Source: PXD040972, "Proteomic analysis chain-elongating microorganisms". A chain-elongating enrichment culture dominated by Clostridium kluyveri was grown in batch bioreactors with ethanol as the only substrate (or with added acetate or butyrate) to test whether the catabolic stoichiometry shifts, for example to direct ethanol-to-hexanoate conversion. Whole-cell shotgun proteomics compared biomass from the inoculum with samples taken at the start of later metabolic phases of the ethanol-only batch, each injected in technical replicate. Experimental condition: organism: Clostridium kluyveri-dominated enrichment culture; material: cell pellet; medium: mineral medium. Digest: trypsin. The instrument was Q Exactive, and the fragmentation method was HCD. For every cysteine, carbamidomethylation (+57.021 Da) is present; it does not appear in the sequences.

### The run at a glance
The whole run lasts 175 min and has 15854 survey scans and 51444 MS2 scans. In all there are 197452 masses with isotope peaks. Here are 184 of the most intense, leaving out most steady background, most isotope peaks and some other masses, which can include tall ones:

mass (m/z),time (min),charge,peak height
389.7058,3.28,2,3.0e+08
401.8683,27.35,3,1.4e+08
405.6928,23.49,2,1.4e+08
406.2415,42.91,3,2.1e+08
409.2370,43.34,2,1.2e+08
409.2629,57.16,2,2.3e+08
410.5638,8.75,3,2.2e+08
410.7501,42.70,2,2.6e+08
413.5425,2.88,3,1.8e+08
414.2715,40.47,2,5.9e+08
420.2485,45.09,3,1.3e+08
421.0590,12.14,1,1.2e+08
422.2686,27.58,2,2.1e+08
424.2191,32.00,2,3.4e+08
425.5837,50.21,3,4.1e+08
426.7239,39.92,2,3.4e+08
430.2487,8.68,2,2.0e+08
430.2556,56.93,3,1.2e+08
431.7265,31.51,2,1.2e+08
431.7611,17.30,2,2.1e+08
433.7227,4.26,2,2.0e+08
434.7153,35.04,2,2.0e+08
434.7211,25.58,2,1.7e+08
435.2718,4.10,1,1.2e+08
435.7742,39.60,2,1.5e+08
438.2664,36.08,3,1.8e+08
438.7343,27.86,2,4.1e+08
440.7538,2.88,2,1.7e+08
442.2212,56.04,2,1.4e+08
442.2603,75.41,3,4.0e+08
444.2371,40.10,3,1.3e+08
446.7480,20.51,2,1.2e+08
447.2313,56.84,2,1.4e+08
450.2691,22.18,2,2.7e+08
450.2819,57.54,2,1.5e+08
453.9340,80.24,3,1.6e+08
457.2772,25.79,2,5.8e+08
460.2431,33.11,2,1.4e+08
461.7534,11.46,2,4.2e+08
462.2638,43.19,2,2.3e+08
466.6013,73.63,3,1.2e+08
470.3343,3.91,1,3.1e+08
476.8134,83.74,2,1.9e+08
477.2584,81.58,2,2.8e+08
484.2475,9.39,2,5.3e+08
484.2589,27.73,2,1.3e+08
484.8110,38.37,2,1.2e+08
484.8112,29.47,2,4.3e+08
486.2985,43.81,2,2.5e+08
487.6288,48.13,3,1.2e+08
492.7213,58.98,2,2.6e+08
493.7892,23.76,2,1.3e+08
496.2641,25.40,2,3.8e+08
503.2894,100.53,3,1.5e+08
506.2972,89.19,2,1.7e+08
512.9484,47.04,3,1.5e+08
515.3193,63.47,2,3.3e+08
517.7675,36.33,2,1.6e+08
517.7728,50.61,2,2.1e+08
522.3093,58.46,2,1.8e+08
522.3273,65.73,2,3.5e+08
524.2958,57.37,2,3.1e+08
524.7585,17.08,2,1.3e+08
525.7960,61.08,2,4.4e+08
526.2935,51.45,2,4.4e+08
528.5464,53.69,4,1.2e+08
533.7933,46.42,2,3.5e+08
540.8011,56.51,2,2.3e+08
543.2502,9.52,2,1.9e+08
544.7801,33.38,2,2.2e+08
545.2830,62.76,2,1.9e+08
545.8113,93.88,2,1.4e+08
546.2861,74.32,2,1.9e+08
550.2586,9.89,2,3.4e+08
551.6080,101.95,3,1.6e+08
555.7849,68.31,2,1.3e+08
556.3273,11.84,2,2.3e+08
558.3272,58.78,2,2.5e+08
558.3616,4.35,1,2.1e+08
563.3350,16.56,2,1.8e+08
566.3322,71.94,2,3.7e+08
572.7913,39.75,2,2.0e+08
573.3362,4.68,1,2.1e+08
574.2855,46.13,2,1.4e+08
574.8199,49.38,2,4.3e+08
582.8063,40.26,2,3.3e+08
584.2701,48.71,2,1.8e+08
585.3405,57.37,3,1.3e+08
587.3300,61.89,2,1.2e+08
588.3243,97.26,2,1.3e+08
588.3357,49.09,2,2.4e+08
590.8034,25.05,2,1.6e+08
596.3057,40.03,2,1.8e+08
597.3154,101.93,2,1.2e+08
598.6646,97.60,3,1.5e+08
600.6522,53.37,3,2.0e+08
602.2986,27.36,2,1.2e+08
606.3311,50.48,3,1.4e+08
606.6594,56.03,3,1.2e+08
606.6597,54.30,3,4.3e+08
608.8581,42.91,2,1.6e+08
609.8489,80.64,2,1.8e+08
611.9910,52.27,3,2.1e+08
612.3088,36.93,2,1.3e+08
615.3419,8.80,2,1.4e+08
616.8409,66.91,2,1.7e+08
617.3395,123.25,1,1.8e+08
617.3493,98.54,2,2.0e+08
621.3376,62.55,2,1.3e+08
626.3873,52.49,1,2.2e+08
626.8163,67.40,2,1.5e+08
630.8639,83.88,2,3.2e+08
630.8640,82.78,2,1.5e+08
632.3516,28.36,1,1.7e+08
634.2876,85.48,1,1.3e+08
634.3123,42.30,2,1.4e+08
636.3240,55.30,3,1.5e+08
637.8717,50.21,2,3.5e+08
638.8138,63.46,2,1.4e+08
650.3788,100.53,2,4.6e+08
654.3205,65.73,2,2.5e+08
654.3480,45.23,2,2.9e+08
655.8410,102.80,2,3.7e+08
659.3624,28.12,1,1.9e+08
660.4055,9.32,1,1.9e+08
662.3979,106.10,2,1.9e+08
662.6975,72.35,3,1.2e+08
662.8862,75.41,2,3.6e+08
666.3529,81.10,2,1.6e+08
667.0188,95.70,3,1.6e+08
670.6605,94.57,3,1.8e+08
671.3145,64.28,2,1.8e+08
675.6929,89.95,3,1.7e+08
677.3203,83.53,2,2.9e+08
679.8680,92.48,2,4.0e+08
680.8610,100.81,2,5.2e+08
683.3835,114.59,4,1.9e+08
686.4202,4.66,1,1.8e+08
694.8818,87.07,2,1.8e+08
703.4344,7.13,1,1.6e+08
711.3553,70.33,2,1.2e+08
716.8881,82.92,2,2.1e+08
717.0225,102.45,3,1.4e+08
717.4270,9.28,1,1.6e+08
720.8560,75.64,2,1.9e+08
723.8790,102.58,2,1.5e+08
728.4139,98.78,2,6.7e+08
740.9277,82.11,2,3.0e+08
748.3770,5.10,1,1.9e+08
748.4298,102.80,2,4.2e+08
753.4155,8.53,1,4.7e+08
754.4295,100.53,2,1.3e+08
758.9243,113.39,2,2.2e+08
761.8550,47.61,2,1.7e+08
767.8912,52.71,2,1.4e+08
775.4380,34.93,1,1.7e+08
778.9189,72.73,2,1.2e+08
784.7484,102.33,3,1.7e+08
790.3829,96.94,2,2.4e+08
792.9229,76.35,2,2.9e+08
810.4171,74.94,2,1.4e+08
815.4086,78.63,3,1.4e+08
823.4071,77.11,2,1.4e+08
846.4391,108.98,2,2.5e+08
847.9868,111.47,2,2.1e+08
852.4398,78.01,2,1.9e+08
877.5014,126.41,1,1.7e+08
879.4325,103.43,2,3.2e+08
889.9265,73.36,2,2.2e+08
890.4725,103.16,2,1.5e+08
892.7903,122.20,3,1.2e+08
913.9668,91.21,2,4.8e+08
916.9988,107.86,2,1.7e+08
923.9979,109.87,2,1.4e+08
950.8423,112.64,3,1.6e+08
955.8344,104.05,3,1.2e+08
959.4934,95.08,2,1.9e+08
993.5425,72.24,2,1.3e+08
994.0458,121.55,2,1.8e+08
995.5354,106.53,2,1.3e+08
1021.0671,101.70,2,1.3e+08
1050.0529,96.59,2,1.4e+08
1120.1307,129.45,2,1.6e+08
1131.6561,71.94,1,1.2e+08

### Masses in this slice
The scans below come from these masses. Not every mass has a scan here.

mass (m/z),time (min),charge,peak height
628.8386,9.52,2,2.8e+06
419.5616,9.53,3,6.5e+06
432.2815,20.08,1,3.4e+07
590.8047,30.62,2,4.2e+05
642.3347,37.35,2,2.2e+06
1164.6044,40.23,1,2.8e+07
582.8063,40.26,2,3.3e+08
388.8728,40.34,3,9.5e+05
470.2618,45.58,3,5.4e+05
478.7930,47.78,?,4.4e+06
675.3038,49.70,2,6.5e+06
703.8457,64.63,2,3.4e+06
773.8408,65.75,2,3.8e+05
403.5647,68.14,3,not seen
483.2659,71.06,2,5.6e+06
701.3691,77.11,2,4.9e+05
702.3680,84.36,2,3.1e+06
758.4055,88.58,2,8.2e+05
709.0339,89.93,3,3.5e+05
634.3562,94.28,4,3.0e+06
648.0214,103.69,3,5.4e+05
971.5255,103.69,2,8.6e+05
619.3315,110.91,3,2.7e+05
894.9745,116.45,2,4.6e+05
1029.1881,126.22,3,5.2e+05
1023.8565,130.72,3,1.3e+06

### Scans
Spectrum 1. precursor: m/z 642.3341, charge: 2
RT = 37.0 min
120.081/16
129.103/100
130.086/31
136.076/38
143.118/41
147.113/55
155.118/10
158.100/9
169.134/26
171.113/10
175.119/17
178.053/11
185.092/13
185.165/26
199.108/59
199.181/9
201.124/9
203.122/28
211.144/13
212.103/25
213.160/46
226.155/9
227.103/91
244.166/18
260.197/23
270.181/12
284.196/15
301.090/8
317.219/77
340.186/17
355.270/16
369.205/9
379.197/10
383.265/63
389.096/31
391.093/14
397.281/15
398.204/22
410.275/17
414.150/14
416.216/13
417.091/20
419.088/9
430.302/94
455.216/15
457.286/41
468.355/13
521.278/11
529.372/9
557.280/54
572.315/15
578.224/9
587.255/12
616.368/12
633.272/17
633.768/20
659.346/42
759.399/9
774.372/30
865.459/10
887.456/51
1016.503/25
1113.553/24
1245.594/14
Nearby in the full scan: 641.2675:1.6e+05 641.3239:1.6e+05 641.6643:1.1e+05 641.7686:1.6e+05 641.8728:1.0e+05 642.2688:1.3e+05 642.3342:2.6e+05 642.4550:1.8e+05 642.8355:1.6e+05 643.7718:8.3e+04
Candidate: GIPELDSN(deam)GRPK
Conf.: confident, 99%
Explained peaks:
* 129.103 = y1-18
* 130.086 = y1-17
* 143.118 = a2
* 147.113 = y1
* 171.113 = b2
* 226.155 = y2-18
* 244.166 = y2
* 340.186 = internal IPE
* 379.197 = b4-18
* 455.216 = internal PELD
* 457.286 = y4
* 557.280 = y10^2+
* 572.315 = y5
* 659.346 = y6
* 774.372 = y7
* 887.456 = y8
* 1016.503 = y9
* 1113.553 = y10

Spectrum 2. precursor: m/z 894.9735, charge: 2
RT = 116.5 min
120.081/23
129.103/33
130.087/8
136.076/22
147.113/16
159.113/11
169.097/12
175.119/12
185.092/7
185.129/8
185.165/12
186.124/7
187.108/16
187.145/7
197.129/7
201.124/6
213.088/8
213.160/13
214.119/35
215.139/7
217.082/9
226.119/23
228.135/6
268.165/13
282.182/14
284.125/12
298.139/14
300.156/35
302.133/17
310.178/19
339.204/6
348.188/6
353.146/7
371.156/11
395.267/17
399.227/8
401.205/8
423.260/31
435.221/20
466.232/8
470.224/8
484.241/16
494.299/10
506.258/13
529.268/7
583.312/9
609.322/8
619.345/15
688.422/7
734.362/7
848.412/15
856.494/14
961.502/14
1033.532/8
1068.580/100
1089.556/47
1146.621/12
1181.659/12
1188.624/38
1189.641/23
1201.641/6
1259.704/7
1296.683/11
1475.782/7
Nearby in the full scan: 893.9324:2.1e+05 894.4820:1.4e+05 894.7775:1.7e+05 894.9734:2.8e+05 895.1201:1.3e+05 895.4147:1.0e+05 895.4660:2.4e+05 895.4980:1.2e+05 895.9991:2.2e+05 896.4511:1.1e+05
Candidate: VSVDSIVGAINDLASNSK
Conf.: confident, 99%
Explained peaks:
* 129.103 = y1-18
* 130.087 = y1-17
* 147.113 = y1
* 159.113 = a2
* 169.097 = b2-18
* 187.108 = b2
* 228.135 = internal VGA
* 268.165 = b3-18
* 284.125 = internal SVD-18
* 300.156 = internal DLA
* 302.133 = internal SVD
* 348.188 = y3
* 401.205 = b4
* 435.221 = y4
* 470.224 = b5-18
* 506.258 = y5
* 583.312 = b6-18
* 619.345 = y6
* 734.362 = y7
* 848.412 = y8
* 961.502 = y9
* 1089.556 = y11
* 1188.624 = y12

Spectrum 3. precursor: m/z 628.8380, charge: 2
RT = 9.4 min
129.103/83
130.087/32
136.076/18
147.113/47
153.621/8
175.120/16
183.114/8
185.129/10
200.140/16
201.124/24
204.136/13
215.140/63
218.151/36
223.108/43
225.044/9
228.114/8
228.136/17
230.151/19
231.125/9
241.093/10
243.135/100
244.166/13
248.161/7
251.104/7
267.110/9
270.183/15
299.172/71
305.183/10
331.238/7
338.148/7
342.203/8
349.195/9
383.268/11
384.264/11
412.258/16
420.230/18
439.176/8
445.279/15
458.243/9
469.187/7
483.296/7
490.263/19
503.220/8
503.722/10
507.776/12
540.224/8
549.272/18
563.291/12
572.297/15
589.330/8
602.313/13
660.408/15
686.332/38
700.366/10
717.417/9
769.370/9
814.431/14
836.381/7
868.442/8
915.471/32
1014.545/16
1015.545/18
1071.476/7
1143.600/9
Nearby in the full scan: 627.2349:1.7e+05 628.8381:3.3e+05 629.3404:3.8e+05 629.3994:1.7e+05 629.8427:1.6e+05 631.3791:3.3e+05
Candidate: IEVTKHEAMAK
Conf.: confident, 99%
Explained peaks:
* 129.103 = y1-18
* 130.087 = y1-17
* 147.113 = y1
* 200.140 = y2-18
* 201.124 = y2-17
* 215.140 = a2
* 218.151 = y2
* 230.151 = internal TK
* 243.135 = b2
* 267.110 = internal HE
* 338.148 = internal HEA
* 342.203 = b3
* 349.195 = y3
* 420.230 = y4
* 458.243 = y8^2+
* 469.187 = internal HEAM
* 507.776 = y9^2+
* 549.272 = y5
* 563.291 = y10-18^2+
* 572.297 = y10^2+
* 686.332 = y6
* 814.431 = y7
* 915.471 = y8
* 1014.545 = y9
* 1015.545 = y9 isotope

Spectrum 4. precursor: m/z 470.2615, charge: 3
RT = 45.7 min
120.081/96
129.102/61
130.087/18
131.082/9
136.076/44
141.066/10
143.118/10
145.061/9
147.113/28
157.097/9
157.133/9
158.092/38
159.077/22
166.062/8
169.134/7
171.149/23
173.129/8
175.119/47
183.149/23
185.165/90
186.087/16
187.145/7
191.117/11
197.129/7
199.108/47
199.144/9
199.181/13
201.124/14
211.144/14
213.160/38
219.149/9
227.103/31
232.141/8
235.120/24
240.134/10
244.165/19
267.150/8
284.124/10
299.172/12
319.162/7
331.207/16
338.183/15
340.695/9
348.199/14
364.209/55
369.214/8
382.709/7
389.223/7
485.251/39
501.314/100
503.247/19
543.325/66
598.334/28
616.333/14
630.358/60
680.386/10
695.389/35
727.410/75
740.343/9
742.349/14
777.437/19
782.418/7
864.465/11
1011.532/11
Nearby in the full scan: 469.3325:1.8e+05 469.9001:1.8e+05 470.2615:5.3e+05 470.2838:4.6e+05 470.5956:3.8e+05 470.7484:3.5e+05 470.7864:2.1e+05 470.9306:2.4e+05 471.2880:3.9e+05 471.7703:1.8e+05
Candidate: NAIVFSPHPTAVR
Conf.: confident, 99%
Explained peaks:
* 120.081 = imm F
* 158.092 = a2
* 175.119 = y1
* 186.087 = b2
* 299.172 = b3
* 340.695 = y6^2+
* 369.214 = internal PTAV
* 389.223 = y7^2+
* 543.325 = y5
* 680.386 = y6
* 777.437 = y7
* 864.465 = y8
* 1011.532 = y9

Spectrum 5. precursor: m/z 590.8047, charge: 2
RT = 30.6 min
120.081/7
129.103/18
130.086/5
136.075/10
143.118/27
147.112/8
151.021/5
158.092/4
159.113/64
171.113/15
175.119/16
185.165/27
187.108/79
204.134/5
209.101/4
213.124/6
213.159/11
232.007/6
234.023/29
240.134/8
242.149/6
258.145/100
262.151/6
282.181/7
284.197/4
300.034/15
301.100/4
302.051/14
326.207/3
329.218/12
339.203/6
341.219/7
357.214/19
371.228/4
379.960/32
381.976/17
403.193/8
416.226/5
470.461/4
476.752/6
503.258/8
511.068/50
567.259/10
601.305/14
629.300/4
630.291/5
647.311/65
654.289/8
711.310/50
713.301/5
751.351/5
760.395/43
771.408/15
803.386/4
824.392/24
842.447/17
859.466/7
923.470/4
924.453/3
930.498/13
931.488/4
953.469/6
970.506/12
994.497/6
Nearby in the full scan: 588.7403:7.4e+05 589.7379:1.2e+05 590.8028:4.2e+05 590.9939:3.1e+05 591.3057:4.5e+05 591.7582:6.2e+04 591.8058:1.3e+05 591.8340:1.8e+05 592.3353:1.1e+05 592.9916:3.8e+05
Candidate: SVAVLGSGTM(ox)SR
Conf.: confident, 99%
Explained peaks:
* 158.092 = y1-17
* 159.113 = a2
* 175.119 = y1
* 187.108 = b2
* 240.134 = b3-18
* 258.145 = b3
* 262.151 = y2
* 284.197 = internal AVL
* 329.218 = a4
* 339.203 = b4-18
* 341.219 = internal AVLG
* 357.214 = b4
* 503.258 = y5-64
* 567.259 = y5
* 647.311 = y7-64
* 654.289 = y6
* 711.310 = y7
* 760.395 = y8-64
* 824.392 = y8
* 859.466 = y9-64
* 923.470 = y9
* 930.498 = y10-64
* 994.497 = y10

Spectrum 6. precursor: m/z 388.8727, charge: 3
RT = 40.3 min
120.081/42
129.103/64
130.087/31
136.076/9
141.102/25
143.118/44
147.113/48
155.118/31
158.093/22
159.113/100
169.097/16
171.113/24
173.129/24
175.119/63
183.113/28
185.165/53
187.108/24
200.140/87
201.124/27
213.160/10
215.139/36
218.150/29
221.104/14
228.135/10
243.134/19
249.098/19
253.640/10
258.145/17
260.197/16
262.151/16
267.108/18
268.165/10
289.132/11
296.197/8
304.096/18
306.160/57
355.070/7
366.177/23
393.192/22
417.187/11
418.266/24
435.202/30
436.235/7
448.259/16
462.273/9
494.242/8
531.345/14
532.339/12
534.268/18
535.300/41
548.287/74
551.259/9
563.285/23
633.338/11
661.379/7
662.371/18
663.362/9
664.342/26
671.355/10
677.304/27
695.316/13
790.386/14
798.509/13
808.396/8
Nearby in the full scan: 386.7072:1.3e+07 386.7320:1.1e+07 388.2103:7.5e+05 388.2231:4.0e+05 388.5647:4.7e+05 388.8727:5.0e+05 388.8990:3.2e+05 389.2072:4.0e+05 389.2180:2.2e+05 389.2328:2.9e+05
Against scan 5, the neutral mass is about 16.00 Da lighter. Shared peaks include that scan's b2, b3, y1 and y2. Moved by the same mass: scan 5's y5 to 551.259, y7 to 695.316, y8 to 808.396.
Candidate: SVAVLGSGTMSR
Conf.: confident, 99%
Explained peaks:
* 158.093 = y1-17
* 159.113 = a2
* 169.097 = b2-18
* 175.119 = y1
* 187.108 = b2
* 258.145 = b3
* 262.151 = y2
* 393.192 = y3
* 494.242 = y4
* 551.259 = y5
* 677.304 = y7-18
* 695.316 = y7
* 790.386 = y8-18
* 808.396 = y8

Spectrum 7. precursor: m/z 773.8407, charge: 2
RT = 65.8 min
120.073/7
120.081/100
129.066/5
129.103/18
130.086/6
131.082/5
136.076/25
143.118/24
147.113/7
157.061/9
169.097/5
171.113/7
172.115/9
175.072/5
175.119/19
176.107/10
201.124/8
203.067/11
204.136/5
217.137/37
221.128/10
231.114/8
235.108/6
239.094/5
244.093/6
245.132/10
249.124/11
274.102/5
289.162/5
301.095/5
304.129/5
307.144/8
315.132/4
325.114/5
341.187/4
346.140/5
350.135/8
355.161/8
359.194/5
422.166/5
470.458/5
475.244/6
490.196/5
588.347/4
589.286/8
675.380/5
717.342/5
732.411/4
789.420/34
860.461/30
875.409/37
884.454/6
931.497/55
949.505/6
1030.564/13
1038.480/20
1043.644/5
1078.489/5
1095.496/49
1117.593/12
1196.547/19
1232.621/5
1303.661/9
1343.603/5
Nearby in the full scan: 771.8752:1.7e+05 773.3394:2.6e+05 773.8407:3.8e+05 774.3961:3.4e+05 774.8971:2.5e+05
Candidate: SDFTGYTGQNWNR isolated at M+1
Conf.: confident, 99%
Explained peaks:
* 120.081 = imm F
* 136.076 = imm Y
* 175.072 = a2
* 175.119 = y1
* 203.067 = b2
* 221.128 = internal FT-28
* 231.114 = internal FT-18
* 249.124 = internal FT
* 289.162 = y2
* 350.135 = b3
* 475.244 = y3
* 490.196 = b5-18
* 589.286 = y4
* 717.342 = y5
* 875.409 = y7
* 1038.480 = y8
* 1095.496 = y9
* 1196.547 = y10
* 1343.603 = y11

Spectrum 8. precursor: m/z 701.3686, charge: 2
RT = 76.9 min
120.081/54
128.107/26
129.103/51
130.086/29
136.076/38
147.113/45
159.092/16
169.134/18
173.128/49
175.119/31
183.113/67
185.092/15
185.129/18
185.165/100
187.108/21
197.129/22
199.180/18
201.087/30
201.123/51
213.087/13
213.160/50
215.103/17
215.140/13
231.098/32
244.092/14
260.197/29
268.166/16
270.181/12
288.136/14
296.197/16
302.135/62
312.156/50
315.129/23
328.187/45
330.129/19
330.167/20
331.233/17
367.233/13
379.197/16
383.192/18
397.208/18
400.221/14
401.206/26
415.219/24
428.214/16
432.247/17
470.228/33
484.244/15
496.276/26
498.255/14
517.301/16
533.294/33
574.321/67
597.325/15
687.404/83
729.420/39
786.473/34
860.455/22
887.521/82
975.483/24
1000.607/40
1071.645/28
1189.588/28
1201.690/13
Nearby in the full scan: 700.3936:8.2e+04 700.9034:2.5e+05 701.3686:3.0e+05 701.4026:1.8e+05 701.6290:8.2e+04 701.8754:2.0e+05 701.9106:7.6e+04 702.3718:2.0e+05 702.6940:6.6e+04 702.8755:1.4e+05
Candidate: IVDVDMPVTGDIK
Conf.: confident, 99%
Explained peaks:
* 129.103 = y1-18
* 130.086 = y1-17
* 147.113 = y1
* 185.165 = a2
* 213.160 = b2
* 260.197 = y2
* 328.187 = b3
* 330.129 = internal DVD
* 415.219 = y4-17
* 432.247 = y4
* 470.228 = internal PVTGD
* 533.294 = y5
* 729.420 = y7
* 860.455 = y8
* 975.483 = y9
* 1189.588 = y11

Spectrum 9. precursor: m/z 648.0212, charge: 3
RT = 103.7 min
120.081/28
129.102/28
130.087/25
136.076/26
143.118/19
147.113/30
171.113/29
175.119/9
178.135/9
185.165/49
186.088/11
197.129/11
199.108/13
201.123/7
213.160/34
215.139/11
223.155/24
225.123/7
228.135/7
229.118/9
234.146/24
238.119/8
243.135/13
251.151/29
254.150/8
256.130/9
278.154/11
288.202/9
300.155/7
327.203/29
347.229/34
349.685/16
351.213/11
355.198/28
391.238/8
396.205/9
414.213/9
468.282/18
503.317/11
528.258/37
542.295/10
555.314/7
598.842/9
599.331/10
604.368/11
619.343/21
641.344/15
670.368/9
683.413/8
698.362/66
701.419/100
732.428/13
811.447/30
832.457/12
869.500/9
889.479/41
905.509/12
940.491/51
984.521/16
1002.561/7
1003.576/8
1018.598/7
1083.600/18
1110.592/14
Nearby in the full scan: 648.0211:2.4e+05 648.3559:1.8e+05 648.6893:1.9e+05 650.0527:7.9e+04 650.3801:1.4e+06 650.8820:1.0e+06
Candidate: HIYNIGLELGMPTGVLSK
Conf.: confident, 99%
Explained peaks:
* 129.102 = y1-18
* 130.087 = y1-17
* 136.076 = imm Y
* 143.118 = internal IG-28
* 147.113 = y1
* 171.113 = internal IG
* 185.165 = internal VL-28
* 199.108 = internal PT
* 201.123 = internal LS
* 213.160 = internal VL
* 215.139 = y4-17^2+
* 223.155 = a2
* 225.123 = internal LE-18
* 228.135 = internal NI
* 234.146 = y2
* 238.119 = internal PTG-18
* 243.135 = internal LE
* 251.151 = b2
* 256.130 = internal PTG
* 300.155 = internal GLE
* 347.229 = y3
* 349.685 = b6^2+
* 351.213 = y7^2+
* 355.198 = internal PTGV
* 396.205 = b3-18
* 414.213 = b3
* 468.282 = internal PTGVL
* 503.317 = y5
* 528.258 = b4
* 555.314 = internal PTGVLS
* 604.368 = y6
* 641.344 = b5
* 670.368 = a6
* 683.413 = y7-18
* 698.362 = b6
* 701.419 = y7
* 811.447 = b7
* 832.457 = y8
* 889.479 = y9
* 940.491 = b8
* 1002.561 = y10
* 1110.592 = b10

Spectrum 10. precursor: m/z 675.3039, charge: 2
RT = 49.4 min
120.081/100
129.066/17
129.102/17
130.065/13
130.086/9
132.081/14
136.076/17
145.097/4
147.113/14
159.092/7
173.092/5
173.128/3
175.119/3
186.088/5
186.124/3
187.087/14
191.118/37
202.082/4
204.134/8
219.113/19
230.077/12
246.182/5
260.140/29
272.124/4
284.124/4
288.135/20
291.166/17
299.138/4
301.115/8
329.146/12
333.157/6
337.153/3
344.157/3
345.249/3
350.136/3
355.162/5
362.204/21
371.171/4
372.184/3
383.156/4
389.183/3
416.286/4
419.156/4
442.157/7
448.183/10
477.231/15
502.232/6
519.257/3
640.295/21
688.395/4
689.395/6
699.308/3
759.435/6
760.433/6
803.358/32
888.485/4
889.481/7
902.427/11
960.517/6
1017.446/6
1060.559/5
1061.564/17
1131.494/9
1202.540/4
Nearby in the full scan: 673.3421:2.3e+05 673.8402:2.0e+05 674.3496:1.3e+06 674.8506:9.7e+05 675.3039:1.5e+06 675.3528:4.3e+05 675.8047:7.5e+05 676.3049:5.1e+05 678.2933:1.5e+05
Candidate: FANDVYYDASGK
Conf.: confident, 99%
Explained peaks:
* 120.081 = imm F
* 129.102 = y1-18
* 130.086 = y1-17
* 136.076 = imm Y
* 147.113 = y1
* 186.088 = internal AN
* 186.124 = y2-18
* 191.118 = a2
* 202.082 = internal ND-28
* 204.134 = y2
* 219.113 = b2
* 230.077 = internal ND
* 291.166 = y3
* 301.115 = internal AND
* 329.146 = internal NDV
* 333.157 = b3
* 350.136 = internal YDA
* 362.204 = y4
* 448.183 = b4
* 477.231 = y5
* 640.295 = y6
* 803.358 = y7
* 902.427 = y8
* 1017.446 = y9
* 1131.494 = y10
* 1202.540 = y11
Further peaks fit a co-eluting peptide: TWTAEAGTNAVVK, charge 2, m/z 674.35; its peaks: y2 246.182, b2 288.135, y3 345.249, b3 389.183, y4 416.286, y7 688.395, y8 759.435, y9 888.485, y11 1060.559

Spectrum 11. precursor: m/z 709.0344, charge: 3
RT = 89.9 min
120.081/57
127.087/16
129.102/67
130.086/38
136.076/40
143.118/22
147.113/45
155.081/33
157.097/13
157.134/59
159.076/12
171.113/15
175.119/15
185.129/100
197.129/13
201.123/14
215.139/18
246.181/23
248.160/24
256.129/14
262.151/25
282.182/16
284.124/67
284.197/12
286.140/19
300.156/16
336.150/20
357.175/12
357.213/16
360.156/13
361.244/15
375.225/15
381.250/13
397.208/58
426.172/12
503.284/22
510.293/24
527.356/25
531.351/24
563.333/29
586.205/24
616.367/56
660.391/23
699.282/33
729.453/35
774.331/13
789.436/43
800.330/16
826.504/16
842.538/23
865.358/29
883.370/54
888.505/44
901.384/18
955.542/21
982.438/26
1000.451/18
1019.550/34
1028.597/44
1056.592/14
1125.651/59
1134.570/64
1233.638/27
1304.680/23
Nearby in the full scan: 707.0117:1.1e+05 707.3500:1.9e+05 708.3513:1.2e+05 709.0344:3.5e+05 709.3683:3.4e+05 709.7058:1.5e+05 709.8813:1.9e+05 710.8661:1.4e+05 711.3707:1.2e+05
Candidate: SGSGHCITTVPGELIIQEVK
Conf.: confident, 99%
Explained peaks:
* 129.102 = y1-18
* 130.086 = y1-17
* 147.113 = y1
* 246.181 = y2
* 284.124 = internal PGE
* 300.156 = internal GEL
* 357.175 = internal QEV
* 357.213 = y3-18
* 375.225 = y3
* 397.208 = internal PGEL
* 426.172 = b5
* 503.284 = y4
* 510.293 = internal PGELI
* 563.333 = y10^2+
* 586.205 = b6
* 616.367 = y5
* 699.282 = b7
* 729.453 = y6
* 800.330 = b8
* 842.538 = y7
* 883.370 = b9-18
* 901.384 = b9
* 982.438 = b10-18
* 1000.451 = b10
* 1019.550 = y19^2+
* 1028.597 = y9
* 1125.651 = y10
Further peaks fit a co-eluting peptide: IAVDMVEEGLITK, charge 2, m/z 709.38; its peaks: b2 185.129, y2 248.160, b3 284.197, y3 361.244, y5 531.351, y6 660.391, y7 789.436, y8 888.505, y10 1134.570, y11 1233.638, y12 1304.680

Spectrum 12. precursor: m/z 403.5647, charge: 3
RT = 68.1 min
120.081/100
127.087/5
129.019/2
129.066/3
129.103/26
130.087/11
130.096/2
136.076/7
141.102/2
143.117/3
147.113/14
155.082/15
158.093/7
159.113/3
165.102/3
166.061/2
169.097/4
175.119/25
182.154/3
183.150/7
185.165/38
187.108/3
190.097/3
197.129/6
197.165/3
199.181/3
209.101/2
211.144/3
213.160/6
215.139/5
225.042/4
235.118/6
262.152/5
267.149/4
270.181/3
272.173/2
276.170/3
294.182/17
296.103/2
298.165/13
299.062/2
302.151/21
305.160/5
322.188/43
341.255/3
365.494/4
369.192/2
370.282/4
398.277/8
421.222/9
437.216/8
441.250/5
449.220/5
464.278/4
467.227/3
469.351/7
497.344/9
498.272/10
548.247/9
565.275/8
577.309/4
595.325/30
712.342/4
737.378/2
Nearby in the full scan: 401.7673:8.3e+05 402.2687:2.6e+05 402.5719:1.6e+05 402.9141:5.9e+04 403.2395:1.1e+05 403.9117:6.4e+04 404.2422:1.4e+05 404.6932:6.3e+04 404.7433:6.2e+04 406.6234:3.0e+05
Candidate: KLGVVFQDFR
Conf.: confident, 99%
Explained peaks:
* 120.081 = imm F
* 141.102 = b3-18^2+
* 158.093 = y1-17
* 175.119 = y1
* 270.181 = internal LGV
* 305.160 = y2-17
* 322.188 = y2
* 370.282 = a4
* 398.277 = b4
* 437.216 = y3
* 469.351 = a5
* 497.344 = b5
* 548.247 = y4-17
* 565.275 = y4
* 712.342 = y5

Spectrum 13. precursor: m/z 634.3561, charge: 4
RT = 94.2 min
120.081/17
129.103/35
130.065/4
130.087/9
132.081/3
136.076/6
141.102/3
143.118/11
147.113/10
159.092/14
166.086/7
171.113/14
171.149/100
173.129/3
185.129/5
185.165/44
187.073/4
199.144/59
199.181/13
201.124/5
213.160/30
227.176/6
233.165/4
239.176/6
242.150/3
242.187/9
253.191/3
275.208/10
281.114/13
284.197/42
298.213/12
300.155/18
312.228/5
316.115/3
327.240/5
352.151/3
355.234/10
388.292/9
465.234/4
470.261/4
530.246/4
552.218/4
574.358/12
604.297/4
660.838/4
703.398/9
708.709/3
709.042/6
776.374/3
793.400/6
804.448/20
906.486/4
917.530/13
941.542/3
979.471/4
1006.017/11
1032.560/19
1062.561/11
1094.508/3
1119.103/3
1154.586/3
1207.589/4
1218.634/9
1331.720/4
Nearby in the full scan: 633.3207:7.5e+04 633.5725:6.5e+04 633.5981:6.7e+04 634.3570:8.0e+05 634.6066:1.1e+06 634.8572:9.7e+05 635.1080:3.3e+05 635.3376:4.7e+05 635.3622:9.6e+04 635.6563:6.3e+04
Candidate: VVVLLGQNHDKLWDITEGELKK
Conf.: confident, 99%
Explained peaks:
* 129.103 = y1-18
* 130.087 = y1-17
* 143.118 = internal LG-28
* 147.113 = y1
* 159.092 = imm W
* 171.113 = internal LG
* 171.149 = a2
* 185.165 = internal VL-28
* 187.073 = internal EG
* 199.144 = b2
* 199.181 = internal LL-28
* 213.160 = internal VL
* 227.176 = internal LL
* 242.187 = internal KL
* 275.208 = y2
* 284.197 = internal LLG
* 298.213 = b3
* 300.155 = internal GEL
* 312.228 = internal VVL
* 316.115 = internal EGE
* 388.292 = y3
* 574.358 = y5
* 703.398 = y6
* 708.709 = y18^3+
* 709.042 = y18^3+ isotope
* 804.448 = y7
* 917.530 = y8
* 1006.017 = y17^2+
* 1032.560 = y9
* 1062.561 = y18^2+
* 1119.103 = y19^2+
* 1218.634 = y10
* 1331.720 = y11

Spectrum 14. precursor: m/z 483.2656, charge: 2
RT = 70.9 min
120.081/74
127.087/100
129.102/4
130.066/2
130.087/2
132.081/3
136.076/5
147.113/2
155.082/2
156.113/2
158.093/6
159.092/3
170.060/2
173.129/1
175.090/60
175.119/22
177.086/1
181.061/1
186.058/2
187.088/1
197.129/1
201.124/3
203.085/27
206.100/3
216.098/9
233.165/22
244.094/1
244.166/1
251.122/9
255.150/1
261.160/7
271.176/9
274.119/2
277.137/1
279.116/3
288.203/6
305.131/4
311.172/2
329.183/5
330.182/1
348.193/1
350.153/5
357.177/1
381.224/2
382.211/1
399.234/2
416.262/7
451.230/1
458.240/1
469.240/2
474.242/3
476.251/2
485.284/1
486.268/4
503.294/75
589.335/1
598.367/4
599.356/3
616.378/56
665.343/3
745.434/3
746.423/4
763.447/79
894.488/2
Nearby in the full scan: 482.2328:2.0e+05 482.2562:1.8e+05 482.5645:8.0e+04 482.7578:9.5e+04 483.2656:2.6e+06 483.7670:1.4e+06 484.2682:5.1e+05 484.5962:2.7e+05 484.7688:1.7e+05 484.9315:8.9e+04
Candidate: AMFLSQLR
Conf.: confident, 99%
Explained peaks:
* 120.081 = imm F
* 158.093 = y1-17
* 173.129 = internal LS-28
* 175.090 = a2
* 175.119 = y1
* 201.124 = internal LS
* 203.085 = b2
* 216.098 = internal SQ
* 233.165 = internal FL-28
* 251.122 = internal MF-28
* 261.160 = internal FL
* 271.176 = y2-17
* 279.116 = internal MF
* 288.203 = y2
* 311.172 = internal LSQ-18
* 329.183 = internal LSQ
* 330.182 = internal FLS-18
* 348.193 = internal FLS
* 350.153 = b3
* 399.234 = y3-17
* 416.262 = y3
* 476.251 = internal FLSQ
* 485.284 = y4-18
* 486.268 = y4-17
* 503.294 = y4
* 598.367 = y5-18
* 599.356 = y5-17
* 616.378 = y5
* 745.434 = y6-18
* 746.423 = y6-17
* 763.447 = y6
* 894.488 = y7

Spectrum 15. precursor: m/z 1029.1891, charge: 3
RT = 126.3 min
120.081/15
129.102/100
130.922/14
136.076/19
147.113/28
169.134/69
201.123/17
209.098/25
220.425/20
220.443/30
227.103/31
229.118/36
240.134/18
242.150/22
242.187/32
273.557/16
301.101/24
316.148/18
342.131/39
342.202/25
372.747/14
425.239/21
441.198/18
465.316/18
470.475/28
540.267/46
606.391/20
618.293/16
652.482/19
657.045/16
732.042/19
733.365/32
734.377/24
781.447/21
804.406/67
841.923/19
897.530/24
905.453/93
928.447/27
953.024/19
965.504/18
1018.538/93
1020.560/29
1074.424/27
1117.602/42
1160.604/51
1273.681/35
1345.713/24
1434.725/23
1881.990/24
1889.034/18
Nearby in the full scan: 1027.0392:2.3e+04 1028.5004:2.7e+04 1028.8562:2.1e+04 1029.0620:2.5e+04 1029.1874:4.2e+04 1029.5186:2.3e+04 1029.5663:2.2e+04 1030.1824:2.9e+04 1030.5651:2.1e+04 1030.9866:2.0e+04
Candidate: IKPEVVDPEDVEM(ox)LEDLVLTACNQALK isolated at M+1
Conf.: fairly confident, 90%
Explained peaks:
* 129.102 = y1-18
* 147.113 = y1
* 242.187 = b2
* 342.131 = internal DPE
* 425.239 = internal PEVV
* 441.198 = internal VDPE
* 540.267 = internal PEVVD
* 733.365 = y6
* 781.447 = b7
* 804.406 = y7
* 905.453 = y8
* 1018.538 = y9
* 1117.602 = y10
* 1345.713 = y12

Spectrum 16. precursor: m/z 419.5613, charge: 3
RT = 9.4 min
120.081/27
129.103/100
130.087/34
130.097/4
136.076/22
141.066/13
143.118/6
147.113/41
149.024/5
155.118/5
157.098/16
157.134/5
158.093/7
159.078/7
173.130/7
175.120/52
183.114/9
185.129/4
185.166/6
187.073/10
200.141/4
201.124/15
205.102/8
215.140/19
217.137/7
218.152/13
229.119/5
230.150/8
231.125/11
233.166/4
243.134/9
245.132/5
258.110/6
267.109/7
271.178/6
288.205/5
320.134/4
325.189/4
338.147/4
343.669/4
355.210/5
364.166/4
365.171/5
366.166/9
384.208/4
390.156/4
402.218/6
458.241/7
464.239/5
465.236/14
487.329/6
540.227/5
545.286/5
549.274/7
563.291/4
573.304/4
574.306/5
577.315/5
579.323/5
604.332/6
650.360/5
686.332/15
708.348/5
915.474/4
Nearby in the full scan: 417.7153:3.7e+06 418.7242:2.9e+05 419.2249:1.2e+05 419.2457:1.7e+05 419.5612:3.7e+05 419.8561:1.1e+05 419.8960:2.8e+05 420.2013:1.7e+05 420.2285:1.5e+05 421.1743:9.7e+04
The same neutral mass as scan 3, in a different charge state and at about the same time. Recurring here: scan 3's b2, y1, y2, y5, y6, y8 and y8^2+.
Candidate: IEVTKHEAMAK
Conf.: confident, 99%
Explained peaks:
* 129.103 = y1-18
* 130.087 = y1-17
* 147.113 = y1
* 200.141 = y2-18
* 201.124 = y2-17
* 215.140 = a2
* 218.152 = y2
* 243.134 = b2
* 338.147 = internal HEA
* 343.669 = y6^2+
* 402.218 = y4-18
* 458.241 = y8^2+
* 549.274 = y5
* 563.291 = y10-18^2+
* 686.332 = y6
* 915.474 = y8

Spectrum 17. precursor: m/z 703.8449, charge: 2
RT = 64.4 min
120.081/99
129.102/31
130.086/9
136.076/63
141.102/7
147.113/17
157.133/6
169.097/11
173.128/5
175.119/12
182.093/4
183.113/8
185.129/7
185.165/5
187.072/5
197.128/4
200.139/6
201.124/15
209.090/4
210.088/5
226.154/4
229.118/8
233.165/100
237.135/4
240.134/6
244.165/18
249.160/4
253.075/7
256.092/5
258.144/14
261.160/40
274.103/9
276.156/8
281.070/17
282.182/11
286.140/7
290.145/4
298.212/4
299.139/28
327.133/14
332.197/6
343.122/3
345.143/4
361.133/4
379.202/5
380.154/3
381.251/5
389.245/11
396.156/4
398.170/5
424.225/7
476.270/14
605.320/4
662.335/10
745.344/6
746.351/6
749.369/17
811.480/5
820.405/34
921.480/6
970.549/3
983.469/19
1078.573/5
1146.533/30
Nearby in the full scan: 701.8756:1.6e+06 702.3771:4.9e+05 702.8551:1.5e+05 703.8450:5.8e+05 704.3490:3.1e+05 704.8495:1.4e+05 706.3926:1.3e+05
Candidate: FIYYASGESIEK
Conf.: confident, 99%
Explained peaks:
* 120.081 = imm F
* 129.102 = y1-18
* 130.086 = y1-17
* 136.076 = imm Y
* 147.113 = y1
* 173.128 = internal SI-28
* 183.113 = internal SI-18
* 187.072 = internal GE
* 201.124 = internal SI
* 233.165 = a2
* 256.092 = internal SGE-18
* 258.144 = y2-18
* 261.160 = b2
* 274.103 = internal SGE
* 276.156 = y2
* 299.139 = internal YY-28
* 327.133 = internal YY
* 345.143 = internal ASGE
* 361.133 = internal SGES
* 389.245 = y3
* 398.170 = internal YYA
* 424.225 = b3
* 476.270 = y4
* 605.320 = y5
* 662.335 = y6
* 749.369 = y7
* 820.405 = y8
* 983.469 = y9
* 1146.533 = y10

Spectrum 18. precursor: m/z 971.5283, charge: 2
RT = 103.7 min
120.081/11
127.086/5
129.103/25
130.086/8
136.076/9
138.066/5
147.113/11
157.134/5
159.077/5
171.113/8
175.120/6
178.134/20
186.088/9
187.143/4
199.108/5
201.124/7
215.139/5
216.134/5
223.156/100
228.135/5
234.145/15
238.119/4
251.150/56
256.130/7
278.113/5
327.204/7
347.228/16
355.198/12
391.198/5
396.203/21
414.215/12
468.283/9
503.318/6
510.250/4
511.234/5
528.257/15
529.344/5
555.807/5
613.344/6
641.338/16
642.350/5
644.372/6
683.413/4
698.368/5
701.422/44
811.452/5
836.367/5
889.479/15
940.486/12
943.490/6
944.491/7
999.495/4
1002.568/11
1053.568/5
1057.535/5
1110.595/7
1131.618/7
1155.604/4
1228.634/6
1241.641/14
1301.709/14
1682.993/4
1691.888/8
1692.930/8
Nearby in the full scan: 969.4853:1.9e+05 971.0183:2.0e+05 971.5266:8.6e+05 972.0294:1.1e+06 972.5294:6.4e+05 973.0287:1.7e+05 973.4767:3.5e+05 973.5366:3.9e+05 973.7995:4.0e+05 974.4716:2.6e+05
Same neutral mass as scan 9, at another charge and at about the same time. Shared peaks include that scan's b10, y1, y2, y3, y5, y7, y9 and y10.
Candidate: HIYNIGLELGMPTGVLSK
Conf.: confident, 99%
Explained peaks:
* 129.103 = y1-18
* 130.086 = y1-17
* 136.076 = imm Y
* 147.113 = y1
* 159.077 = internal TG
* 171.113 = internal IG
* 199.108 = internal PT
* 201.124 = internal LS
* 216.134 = y2-18
* 223.156 = a2
* 228.135 = internal NI
* 234.145 = y2
* 238.119 = internal PTG-18
* 251.150 = b2
* 256.130 = internal PTG
* 278.113 = internal YN
* 347.228 = y3
* 355.198 = internal PTGV
* 391.198 = internal IYN
* 396.203 = b3-18
* 414.215 = b3
* 468.283 = internal PTGVL
* 503.318 = y5
* 510.250 = b4-18
* 511.234 = b4-17
* 528.257 = b4
* 555.807 = b10^2+
* 613.344 = a5
* 641.338 = b5
* 642.350 = y13-18^2+
* 683.413 = y7-18
* 698.368 = b6
* 701.422 = y7
* 811.452 = b7
* 889.479 = y9
* 940.486 = b8
* 1002.568 = y10
* 1053.568 = b9
* 1110.595 = b10
* 1131.618 = y11
* 1241.641 = b11
* 1301.709 = y13
* 1691.888 = y16

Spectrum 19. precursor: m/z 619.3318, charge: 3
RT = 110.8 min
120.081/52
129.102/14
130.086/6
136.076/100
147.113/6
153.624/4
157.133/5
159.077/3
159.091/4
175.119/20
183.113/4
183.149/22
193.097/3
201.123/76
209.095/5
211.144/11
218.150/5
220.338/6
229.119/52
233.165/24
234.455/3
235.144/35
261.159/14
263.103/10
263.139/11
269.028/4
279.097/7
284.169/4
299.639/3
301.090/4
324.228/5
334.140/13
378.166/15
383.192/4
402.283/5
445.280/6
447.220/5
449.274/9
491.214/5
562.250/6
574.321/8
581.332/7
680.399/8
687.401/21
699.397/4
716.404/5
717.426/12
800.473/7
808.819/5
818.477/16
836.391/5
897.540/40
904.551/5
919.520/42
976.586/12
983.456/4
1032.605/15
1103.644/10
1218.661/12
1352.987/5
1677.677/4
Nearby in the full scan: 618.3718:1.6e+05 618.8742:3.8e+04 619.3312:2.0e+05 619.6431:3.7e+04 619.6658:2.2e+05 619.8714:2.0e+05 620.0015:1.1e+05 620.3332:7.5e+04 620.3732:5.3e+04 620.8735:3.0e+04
Candidate: VYDLFDAITTVSEVKR
Conf.: confident, 99%
Explained peaks:
* 120.081 = imm F
* 136.076 = imm Y
* 175.119 = y1
* 183.113 = internal TV-18
* 201.123 = internal TV
* 229.119 = internal DL
* 233.165 = internal LF-28
* 235.144 = a2
* 261.159 = internal LF
* 263.103 = internal FD
* 263.139 = b2
* 279.097 = internal YD
* 334.140 = internal FDA
* 378.166 = b3
* 402.283 = y3
* 491.214 = internal DLFD
* 717.426 = y6
* 818.477 = y7
* 919.520 = y8
* 1032.605 = y9
* 1103.644 = y10
* 1218.661 = y11

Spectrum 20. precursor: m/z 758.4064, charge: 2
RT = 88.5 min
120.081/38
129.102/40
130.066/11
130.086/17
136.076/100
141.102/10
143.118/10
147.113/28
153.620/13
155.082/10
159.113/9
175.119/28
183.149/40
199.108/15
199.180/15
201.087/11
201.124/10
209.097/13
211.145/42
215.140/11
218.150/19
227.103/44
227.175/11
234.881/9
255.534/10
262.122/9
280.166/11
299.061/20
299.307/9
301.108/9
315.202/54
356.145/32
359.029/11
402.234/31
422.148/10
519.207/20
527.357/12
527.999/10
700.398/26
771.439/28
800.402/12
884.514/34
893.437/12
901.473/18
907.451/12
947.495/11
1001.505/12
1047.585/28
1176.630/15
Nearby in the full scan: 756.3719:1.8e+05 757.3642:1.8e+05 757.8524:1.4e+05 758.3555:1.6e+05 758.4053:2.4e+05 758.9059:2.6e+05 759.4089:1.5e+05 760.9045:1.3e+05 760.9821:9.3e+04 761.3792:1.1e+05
Candidate: LPEEYIANALSPAK
Conf.: confident, 99%
Explained peaks:
* 129.102 = y1-18
* 130.086 = y1-17
* 136.076 = imm Y
* 147.113 = y1
* 183.149 = a2
* 199.108 = internal PE-28
* 201.124 = y2-17
* 211.145 = b2
* 218.150 = y2
* 227.103 = internal PE
* 315.202 = y3
* 356.145 = internal PEE
* 402.234 = y4
* 519.207 = internal PEEY
* 700.398 = y7
* 771.439 = y8
* 884.514 = y9
* 1001.505 = b9
* 1047.585 = y10
* 1176.630 = y11

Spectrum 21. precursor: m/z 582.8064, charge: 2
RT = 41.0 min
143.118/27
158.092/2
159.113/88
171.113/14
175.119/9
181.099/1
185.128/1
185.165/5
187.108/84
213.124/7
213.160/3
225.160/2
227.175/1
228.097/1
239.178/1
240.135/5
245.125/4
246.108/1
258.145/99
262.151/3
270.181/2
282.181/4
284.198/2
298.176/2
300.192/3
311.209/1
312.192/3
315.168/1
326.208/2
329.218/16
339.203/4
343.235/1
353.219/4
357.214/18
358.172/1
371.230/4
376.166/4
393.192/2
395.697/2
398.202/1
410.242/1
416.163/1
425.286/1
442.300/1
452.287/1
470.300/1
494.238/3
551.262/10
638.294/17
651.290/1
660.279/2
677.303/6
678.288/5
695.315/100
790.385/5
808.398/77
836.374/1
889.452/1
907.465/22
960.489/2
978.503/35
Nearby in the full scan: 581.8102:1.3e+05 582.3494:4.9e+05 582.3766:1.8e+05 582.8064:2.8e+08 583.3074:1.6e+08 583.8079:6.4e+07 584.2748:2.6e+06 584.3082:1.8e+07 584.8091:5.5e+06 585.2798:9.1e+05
Same neutral mass as scan 6, at another charge. Shared peaks include scan 6's b3, y1, y2, y3, y4, y5, y7 and y8.
Candidate: SVAVLGSGTMSR
Conf.: confident, 99%
Explained peaks:
* 143.118 = internal VA-28
* 158.092 = y1-17
* 159.113 = a2
* 171.113 = internal VA
* 175.119 = y1
* 185.165 = internal VL-28
* 187.108 = b2
* 213.160 = internal VL
* 228.097 = internal SGT-18
* 240.135 = b3-18
* 245.125 = y2-17
* 246.108 = internal SGT
* 258.145 = b3
* 262.151 = y2
* 270.181 = internal VAV
* 284.198 = internal AVL
* 315.168 = internal LGSG
* 329.218 = a4
* 339.203 = b4-18
* 357.214 = b4
* 376.166 = y3-17
* 393.192 = y3
* 395.697 = y8-18^2+
* 442.300 = a5
* 452.287 = b5-18
* 470.300 = b5
* 494.238 = y4
* 551.262 = y5
* 638.294 = y6
* 677.303 = y7-18
* 678.288 = y7-17
* 695.315 = y7
* 790.385 = y8-18
* 808.398 = y8
* 889.452 = y9-18
* 907.465 = y9
* 960.489 = y10-18
* 978.503 = y10

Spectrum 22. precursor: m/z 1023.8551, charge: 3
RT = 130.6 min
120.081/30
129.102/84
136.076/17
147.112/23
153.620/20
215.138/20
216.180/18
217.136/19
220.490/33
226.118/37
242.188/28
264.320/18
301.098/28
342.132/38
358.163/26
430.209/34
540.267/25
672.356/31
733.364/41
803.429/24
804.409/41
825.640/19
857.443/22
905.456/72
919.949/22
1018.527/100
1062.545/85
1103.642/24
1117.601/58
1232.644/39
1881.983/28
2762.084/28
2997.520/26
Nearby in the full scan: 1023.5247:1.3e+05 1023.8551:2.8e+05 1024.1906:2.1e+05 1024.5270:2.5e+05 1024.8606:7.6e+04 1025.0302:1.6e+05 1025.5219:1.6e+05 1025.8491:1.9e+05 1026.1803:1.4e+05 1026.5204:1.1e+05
Candidate: IKPEVVDPEDVEMLEDLVLTACNQALK isolated at M+1
Conf.: fairly confident, 90%
Explained peaks:
* 129.102 = y1-18
* 147.112 = y1
* 242.188 = b2
* 342.132 = internal DPE
* 358.163 = internal LED
* 540.267 = internal PEVVD
* 733.364 = y6
* 804.409 = y7
* 905.456 = y8
* 919.949 = b16^2+
* 1018.527 = y9
* 1117.601 = y10

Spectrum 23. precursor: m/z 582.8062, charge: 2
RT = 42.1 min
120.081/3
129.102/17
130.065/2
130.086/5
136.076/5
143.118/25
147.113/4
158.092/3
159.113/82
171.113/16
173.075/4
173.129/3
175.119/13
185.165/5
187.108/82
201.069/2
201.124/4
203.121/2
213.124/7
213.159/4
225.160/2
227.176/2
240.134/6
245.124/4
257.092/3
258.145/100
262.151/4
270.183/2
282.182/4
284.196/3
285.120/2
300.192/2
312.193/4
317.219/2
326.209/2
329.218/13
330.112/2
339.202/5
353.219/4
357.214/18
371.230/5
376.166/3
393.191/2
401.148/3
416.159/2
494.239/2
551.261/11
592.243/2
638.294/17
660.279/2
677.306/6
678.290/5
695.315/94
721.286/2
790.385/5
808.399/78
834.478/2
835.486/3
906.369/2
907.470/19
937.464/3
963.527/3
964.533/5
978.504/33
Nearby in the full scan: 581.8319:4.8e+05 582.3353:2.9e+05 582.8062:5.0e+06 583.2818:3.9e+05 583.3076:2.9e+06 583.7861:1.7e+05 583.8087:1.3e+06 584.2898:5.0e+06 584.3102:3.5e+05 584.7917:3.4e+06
The same precursor as scan 21. The peaks in common include scan 21's y3, y4, y5, y6, y7, y8, y9 and y10.
Candidate: SVAVLGSGTMSR
Conf.: confident, 99%
Explained peaks:
* 143.118 = internal VA-28
* 158.092 = y1-17
* 159.113 = a2
* 171.113 = internal VA
* 175.119 = y1
* 185.165 = internal VL-28
* 187.108 = b2
* 213.159 = internal VL
* 240.134 = b3-18
* 245.124 = y2-17
* 258.145 = b3
* 262.151 = y2
* 270.183 = internal VAV
* 284.196 = internal AVL
* 329.218 = a4
* 339.202 = b4-18
* 357.214 = b4
* 376.166 = y3-17
* 393.191 = y3
* 494.239 = y4
* 551.261 = y5
* 638.294 = y6
* 677.306 = y7-18
* 678.290 = y7-17
* 695.315 = y7
* 790.385 = y8-18
* 808.399 = y8
* 907.470 = y9
* 978.504 = y10

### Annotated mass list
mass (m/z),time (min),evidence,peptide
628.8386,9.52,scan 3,IEVTKHEAMAK
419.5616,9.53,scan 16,IEVTKHEAMAK
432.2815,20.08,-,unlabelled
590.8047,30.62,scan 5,SVAVLGSGTM(ox)SR
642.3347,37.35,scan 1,GIPELDSN(deam)GRPK
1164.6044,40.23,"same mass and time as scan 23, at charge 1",SVAVLGSGTMSR
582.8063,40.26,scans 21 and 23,SVAVLGSGTMSR
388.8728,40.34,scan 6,SVAVLGSGTMSR
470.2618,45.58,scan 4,NAIVFSPHPTAVR
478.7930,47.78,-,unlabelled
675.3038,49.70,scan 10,FANDVYYDASGK
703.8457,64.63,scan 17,FIYYASGESIEK
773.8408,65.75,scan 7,SDFTGYTGQNWNR isolated at M+1
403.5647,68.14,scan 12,KLGVVFQDFR
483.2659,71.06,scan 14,AMFLSQLR
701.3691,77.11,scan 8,IVDVDMPVTGDIK
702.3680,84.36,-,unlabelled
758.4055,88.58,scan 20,LPEEYIANALSPAK
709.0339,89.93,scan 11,SGSGHCITTVPGELIIQEVK
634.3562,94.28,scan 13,VVVLLGQNHDKLWDITEGELKK
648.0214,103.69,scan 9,HIYNIGLELGMPTGVLSK
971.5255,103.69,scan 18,HIYNIGLELGMPTGVLSK
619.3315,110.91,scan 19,VYDLFDAITTVSEVKR
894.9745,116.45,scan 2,VSVDSIVGAINDLASNSK
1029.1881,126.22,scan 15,IKPEVVDPEDVEM(ox)LEDLVLTACNQALK isolated at M+1
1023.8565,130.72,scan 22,IKPEVVDPEDVEMLEDLVLTACNQALK isolated at M+1